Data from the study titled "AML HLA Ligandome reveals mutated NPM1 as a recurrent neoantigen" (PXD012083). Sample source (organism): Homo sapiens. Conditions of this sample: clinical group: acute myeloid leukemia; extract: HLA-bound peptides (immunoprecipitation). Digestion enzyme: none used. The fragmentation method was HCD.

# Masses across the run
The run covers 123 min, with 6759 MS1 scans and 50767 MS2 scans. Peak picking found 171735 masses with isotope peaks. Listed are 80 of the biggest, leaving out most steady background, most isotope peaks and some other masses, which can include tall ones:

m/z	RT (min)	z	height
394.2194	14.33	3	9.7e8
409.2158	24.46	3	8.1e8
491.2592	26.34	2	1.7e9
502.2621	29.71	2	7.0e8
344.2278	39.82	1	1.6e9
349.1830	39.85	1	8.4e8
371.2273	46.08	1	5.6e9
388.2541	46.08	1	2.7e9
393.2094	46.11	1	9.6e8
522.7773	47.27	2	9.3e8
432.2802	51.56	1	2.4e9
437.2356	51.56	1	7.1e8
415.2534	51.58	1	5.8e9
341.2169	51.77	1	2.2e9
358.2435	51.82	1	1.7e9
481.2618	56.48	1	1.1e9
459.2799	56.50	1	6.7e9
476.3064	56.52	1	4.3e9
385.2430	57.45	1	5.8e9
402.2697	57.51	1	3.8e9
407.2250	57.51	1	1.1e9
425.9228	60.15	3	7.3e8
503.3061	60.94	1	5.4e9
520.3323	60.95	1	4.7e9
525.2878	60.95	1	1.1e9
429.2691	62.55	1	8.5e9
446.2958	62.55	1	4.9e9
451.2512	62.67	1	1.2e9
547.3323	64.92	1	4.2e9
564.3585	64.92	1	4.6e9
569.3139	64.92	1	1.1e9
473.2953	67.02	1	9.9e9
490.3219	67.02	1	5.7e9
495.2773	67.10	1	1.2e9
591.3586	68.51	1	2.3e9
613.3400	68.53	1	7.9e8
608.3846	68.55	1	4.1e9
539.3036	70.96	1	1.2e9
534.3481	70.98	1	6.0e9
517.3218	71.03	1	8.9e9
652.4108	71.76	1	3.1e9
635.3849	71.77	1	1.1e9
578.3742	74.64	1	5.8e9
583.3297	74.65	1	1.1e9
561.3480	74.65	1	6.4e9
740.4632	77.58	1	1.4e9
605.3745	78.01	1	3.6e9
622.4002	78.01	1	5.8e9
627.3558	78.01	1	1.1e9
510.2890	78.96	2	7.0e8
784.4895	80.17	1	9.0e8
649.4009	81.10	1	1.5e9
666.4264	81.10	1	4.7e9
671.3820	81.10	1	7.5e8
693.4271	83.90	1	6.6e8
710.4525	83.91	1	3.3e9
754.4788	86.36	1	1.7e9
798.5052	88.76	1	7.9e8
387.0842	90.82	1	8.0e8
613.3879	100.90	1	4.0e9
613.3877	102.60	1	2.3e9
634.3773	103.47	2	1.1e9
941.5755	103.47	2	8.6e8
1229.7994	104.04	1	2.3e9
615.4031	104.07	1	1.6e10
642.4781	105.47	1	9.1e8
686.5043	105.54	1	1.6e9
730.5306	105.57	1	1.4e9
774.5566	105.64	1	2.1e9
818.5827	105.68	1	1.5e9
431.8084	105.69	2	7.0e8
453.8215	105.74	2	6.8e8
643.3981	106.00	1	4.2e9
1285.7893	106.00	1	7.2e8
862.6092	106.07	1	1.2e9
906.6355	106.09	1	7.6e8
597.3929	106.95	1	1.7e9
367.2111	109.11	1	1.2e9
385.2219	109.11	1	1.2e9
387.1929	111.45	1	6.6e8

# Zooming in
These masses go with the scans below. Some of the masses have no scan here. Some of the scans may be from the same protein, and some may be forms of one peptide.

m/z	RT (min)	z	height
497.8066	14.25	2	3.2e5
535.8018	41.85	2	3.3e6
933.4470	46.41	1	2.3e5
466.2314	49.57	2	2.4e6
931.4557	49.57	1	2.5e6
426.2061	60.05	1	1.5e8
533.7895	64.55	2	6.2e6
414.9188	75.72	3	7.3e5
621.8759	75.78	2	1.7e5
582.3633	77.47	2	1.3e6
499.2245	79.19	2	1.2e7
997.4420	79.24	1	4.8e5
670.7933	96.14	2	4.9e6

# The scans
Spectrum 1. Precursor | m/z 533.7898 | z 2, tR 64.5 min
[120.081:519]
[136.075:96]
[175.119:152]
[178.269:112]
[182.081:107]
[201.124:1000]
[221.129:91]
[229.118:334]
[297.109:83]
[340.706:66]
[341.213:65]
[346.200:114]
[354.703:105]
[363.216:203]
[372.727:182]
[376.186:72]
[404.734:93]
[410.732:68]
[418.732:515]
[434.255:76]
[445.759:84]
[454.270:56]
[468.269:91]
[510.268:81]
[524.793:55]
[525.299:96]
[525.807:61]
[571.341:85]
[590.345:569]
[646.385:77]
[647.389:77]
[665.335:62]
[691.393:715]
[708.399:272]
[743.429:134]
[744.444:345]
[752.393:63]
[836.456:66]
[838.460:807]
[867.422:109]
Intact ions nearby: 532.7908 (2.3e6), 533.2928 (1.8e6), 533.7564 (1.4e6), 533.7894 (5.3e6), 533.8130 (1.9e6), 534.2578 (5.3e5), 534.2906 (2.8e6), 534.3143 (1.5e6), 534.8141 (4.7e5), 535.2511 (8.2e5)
Plausible peptides: unassigned

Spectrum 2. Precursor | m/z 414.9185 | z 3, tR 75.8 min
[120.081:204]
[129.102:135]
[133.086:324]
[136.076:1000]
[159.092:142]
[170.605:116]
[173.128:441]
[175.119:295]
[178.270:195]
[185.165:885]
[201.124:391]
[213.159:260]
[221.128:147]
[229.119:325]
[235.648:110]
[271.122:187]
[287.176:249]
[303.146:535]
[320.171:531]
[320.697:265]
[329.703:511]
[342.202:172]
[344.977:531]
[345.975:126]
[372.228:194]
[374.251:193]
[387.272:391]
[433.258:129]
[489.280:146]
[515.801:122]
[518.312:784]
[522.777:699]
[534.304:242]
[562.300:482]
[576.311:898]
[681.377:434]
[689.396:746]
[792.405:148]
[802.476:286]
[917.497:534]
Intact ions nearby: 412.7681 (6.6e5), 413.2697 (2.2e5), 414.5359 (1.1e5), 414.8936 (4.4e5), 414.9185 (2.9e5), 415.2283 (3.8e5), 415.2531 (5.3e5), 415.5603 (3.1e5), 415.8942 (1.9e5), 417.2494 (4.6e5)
Plausible peptides:
  LVIDILSDAKR (confidence 0.99)
From: ARF GTPase-activating protein GIT2 (GIT2, Q14161)
Peak assignments: y1 = 175.119, a2 = 185.165, b2 = 213.159, internal IDI = 342.202, y3 = 374.251, y4 = 489.280, y9(2+) = 515.801, y5 = 576.311, y6 = 689.396, y7 = 802.476, y8 = 917.497
Likely interfering peptide: YRLEYMRVL [z=3] - b2 = 320.171, y3 = 387.272, b3 = 433.258, y4 = 518.312, b4 = 562.300, y5 = 681.377

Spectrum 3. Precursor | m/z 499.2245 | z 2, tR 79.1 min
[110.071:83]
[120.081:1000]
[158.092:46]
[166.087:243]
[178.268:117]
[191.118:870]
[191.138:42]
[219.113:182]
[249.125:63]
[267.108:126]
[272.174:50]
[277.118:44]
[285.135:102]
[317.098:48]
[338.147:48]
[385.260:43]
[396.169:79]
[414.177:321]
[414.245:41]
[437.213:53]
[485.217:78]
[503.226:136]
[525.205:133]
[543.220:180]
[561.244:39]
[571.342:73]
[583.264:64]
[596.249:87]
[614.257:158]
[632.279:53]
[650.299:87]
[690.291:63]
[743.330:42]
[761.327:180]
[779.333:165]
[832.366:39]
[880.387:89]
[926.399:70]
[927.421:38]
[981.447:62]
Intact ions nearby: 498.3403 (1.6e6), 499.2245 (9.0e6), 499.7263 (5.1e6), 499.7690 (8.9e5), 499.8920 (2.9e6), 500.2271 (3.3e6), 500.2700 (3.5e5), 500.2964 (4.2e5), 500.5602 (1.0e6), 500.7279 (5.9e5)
Plausible peptides:
  AFEFHEAF (confidence 0.99)
From: Trifunctional enzyme subunit beta, mitochondrial (HADHB, P55084)
Peak assignments: immonium H = 110.071, immonium F = 120.081, y1 = 166.087, a2 = 191.118, b2 = 219.113, internal FE-CO = 249.125, internal HE = 267.108, internal FE = 277.118, internal FH = 285.135, internal HEA = 338.147, internal EFH-H2O = 396.169, internal EFH = 414.177, y4-H2O = 485.217, y4 = 503.226, internal EFHE = 543.220, internal FEFH = 561.244, b5 = 632.279, y5 = 650.299, b6 = 761.327, y6 = 779.333, b7 = 832.366, y7 = 926.399

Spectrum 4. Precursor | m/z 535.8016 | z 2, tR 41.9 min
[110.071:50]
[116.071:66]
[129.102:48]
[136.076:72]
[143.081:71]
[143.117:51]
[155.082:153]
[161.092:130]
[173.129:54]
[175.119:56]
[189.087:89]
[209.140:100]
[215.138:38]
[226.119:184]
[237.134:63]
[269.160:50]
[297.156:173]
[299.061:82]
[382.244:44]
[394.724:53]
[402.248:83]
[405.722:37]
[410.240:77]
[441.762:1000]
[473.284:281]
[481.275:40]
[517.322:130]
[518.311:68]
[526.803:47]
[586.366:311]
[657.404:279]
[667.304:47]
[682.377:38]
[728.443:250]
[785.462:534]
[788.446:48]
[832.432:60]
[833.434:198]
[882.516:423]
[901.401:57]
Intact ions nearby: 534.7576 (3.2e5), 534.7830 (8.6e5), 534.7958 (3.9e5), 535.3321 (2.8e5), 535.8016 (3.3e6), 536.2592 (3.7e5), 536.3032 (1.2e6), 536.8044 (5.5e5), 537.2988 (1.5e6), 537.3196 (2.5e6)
Plausible peptides:
  STPGAALAVQR (confidence 0.99)
From: Leucine-rich repeat-containing protein 34 (LRRC34, Q8IZ02)
Peak assignments: internal AA = 143.081, internal PG = 155.082, a2 = 161.092, y1 = 175.119, b2 = 189.087, internal PGA = 226.119, internal PGAA = 297.156, y3 = 402.248, internal PGAAL = 410.240, y9(2+) = 441.762, y4 = 473.284, internal PGAALA = 481.275, y5 = 586.366, y6 = 657.404, y7 = 728.443, y8 = 785.462, y9 = 882.516

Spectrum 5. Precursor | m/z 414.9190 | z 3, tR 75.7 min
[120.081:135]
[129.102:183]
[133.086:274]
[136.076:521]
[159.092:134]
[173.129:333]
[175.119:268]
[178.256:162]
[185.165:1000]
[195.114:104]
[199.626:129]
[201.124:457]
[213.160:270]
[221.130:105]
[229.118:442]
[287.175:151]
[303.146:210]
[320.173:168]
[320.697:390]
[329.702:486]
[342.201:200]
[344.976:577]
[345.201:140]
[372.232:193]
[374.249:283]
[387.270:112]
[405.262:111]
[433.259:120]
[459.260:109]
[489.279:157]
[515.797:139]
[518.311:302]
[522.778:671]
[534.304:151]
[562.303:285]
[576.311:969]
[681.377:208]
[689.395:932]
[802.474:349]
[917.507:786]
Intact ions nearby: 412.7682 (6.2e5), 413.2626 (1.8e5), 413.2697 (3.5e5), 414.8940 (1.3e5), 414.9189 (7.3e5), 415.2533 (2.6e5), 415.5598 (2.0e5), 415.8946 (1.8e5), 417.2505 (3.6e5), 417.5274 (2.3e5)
The same precursor as scan 2 and at about the same time. Recurring here: scan 2's y1, y3, y4, y5, y6, y7, y8 and y9(2+).
Plausible peptides:
  LVIDILSDAKR (confidence 0.99)
From: ARF GTPase-activating protein GIT2 (GIT2, Q14161)
Peak assignments: internal LS-CO = 173.129, y1 = 175.119, a2 = 185.165, internal LS = 201.124, b2 = 213.160, internal ID = 229.118, internal IDI = 342.201, y6(2+) = 345.201, y3 = 374.249, y8(2+) = 459.260, y4 = 489.279, y9(2+) = 515.797, y5 = 576.311, y6 = 689.395, y7 = 802.474, y8 = 917.507
Likely interfering peptide: YRLEYMRVL [z=3] - b2 = 320.173, y3 = 387.270, b3 = 433.259, y4 = 518.311, b4 = 562.303, y5 = 681.377

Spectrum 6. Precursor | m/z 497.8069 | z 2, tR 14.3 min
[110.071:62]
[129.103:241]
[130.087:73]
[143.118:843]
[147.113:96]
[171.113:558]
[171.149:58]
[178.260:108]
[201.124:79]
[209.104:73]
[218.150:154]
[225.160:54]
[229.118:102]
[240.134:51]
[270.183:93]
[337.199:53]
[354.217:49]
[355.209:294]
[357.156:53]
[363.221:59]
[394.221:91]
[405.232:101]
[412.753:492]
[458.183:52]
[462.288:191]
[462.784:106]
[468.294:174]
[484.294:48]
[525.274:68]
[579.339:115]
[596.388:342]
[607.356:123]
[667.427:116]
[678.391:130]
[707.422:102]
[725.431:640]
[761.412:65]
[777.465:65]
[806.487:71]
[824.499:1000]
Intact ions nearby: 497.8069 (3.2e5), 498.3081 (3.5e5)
Plausible peptides:
  AVVEKIHAK (confidence 0.99)
From: GTP-binding protein 2 (GTPBP2, Q9BX10)
Peak assignments: immonium H = 110.071, y1-H2O = 129.103, y1-NH3 = 130.087, a2 = 143.118, y1 = 147.113, b2 = 171.113, y2-NH3 = 201.124, internal HA = 209.104, y2 = 218.150, internal VE = 229.118, b3 = 270.183, y3-H2O = 337.199, y6-H2O(2+) = 354.217, y3 = 355.209, y6(2+) = 363.221, y7(2+) = 412.753, y8(2+) = 462.288, y4 = 468.294, y5 = 596.388, y6-H2O = 707.422, y6 = 725.431, b7 = 777.465, y7-H2O = 806.487, y7 = 824.499

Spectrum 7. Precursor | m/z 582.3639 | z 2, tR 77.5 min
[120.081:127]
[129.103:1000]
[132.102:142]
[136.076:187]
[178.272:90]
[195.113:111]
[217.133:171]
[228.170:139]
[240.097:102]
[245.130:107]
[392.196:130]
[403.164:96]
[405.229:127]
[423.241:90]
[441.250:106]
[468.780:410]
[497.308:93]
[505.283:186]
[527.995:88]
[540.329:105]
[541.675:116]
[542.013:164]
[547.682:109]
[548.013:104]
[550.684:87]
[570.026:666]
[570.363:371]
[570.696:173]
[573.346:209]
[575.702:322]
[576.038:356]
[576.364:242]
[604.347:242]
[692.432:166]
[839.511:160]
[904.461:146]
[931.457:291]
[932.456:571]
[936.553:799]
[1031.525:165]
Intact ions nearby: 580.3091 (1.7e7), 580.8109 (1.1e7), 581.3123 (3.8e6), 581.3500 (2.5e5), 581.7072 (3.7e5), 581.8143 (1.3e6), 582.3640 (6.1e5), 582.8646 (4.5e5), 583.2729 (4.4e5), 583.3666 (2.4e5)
Plausible peptides:
  KVPFFIVVSK (confidence 0.90)
From: GTP-binding protein 2 (GTPBP2, Q9BX10)
Peak assignments: immonium F = 120.081, y1-H2O = 129.103, b2 = 228.170, y8(2+) = 468.780, y6 = 692.432, y8 = 936.553

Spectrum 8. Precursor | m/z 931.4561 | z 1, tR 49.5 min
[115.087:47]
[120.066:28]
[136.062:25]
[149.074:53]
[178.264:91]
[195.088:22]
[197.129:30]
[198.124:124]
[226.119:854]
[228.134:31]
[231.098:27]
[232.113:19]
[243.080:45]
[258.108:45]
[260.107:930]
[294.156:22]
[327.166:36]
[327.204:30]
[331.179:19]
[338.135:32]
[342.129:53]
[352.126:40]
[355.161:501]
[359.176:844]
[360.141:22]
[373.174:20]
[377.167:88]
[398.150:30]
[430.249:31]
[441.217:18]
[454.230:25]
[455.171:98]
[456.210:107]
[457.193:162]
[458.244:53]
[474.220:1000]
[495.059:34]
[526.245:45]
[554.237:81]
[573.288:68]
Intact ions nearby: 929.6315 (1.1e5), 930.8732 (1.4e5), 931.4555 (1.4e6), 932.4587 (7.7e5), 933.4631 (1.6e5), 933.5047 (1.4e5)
Plausible peptides:
  MQVVPQET (confidence 0.99)
From: Large neutral amino acids transporter small subunit 1 (SLC7A5, Q01650)
Peak assignments: y1 = 120.066, internal VP = 197.129, internal PQ-CO = 198.124, internal PQ = 226.119, internal QV = 228.134, y2-H2O = 231.098, a2 = 232.113, internal QE = 258.108, b2 = 260.107, internal QVV = 327.204, a3 = 331.179, internal PQE = 355.161, b3 = 359.176, y3 = 377.167, a4 = 430.249, b4-NH3 = 441.217, internal VPQE = 454.230, y4-H2O = 456.210, y4-NH3 = 457.193, b4 = 458.244, y4 = 474.220, y5 = 573.288

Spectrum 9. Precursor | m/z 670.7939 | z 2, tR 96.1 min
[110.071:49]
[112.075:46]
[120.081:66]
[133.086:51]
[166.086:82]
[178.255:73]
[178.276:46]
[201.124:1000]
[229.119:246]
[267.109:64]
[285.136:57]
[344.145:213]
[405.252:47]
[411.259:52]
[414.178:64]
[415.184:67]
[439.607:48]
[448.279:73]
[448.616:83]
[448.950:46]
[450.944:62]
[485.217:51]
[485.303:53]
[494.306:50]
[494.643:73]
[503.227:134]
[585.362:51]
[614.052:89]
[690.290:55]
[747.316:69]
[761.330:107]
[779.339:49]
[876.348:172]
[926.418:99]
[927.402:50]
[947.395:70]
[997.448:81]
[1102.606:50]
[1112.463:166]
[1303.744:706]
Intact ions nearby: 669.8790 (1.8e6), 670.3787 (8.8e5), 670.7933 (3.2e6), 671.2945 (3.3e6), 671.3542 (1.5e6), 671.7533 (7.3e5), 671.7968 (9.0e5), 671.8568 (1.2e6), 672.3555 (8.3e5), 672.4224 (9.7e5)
Compared with scan 3, the neutral mass is about 343.14 Da heavier. Shared peaks include scan 3's y1, y4, y6 and y7.
Plausible peptides:
  DIDAFEFHEAF (confidence 0.99)
From: Trifunctional enzyme subunit beta, mitochondrial (HADHB, P55084)
Peak assignments: immonium H = 110.071, immonium F = 120.081, y1 = 166.086, a2 = 201.124, b2 = 229.119, internal HE = 267.109, internal FH = 285.136, b3 = 344.145, internal EFH = 414.178, b4 = 415.184, y4-H2O = 485.217, y4 = 503.227, y6-H2O = 761.330, y6 = 779.339, y7 = 926.418, y8 = 997.448, y9 = 1112.463

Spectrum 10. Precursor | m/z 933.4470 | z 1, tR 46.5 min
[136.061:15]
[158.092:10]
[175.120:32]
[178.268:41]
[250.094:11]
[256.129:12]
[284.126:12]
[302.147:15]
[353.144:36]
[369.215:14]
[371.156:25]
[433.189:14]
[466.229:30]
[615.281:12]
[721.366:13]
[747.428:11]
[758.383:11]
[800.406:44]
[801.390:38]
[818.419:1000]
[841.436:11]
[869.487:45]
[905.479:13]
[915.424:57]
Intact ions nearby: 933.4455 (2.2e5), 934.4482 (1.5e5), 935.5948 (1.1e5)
Plausible peptides:
  DPASIMSGR (confidence 0.99)
From: ARF GTPase-activating protein GIT2 (GIT2, Q14161)
Peak assignments: y1 = 175.120, a3 = 256.129, b3 = 284.126, b4-H2O = 353.144, internal PASI = 369.215, b4 = 371.156, y4-NH3 = 433.189, b5-H2O = 466.229, b6 = 615.281, y7 = 721.366, y8-H2O = 800.406, y8-NH3 = 801.390, y8 = 818.419

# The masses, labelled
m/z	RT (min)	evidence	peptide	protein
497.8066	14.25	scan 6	AVVEKIHAK	GTPBP2
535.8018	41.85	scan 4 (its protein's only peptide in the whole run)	STPGAALAVQR	LRRC34 (rests on one peptide)
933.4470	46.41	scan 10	DPASIMSGR	GIT2
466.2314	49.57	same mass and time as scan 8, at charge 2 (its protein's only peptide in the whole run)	MQVVPQET	SLC7A5 (rests on one peptide)
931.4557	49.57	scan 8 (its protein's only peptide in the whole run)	MQVVPQET	SLC7A5 (rests on one peptide)
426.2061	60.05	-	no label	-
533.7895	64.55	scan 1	no label	-
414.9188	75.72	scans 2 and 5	LVIDILSDAKR	GIT2
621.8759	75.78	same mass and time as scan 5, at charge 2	LVIDILSDAKR	GIT2
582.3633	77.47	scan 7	KVPFFIVVSK	GTPBP2
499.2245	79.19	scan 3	AFEFHEAF	HADHB
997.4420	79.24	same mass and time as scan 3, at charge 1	AFEFHEAF	HADHB
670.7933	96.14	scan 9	DIDAFEFHEAF	HADHB

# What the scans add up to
- Scans 2, 5 and 10: 2 peptides of ARF GTPase-activating protein GIT2 (GIT2, Q14161). These scans cover residues 82-90 and 345-355 of its 759 residues.
- Scans 3 and 9: 2 peptides of Trifunctional enzyme subunit beta, mitochondrial (HADHB, P55084). These scans cover residues 372-382 of its 474 residues.
- Scans 6 and 7: 2 peptides of GTP-binding protein 2 (GTPBP2, Q9BX10). These scans cover residues 308-317 and 536-544 of its 602 residues.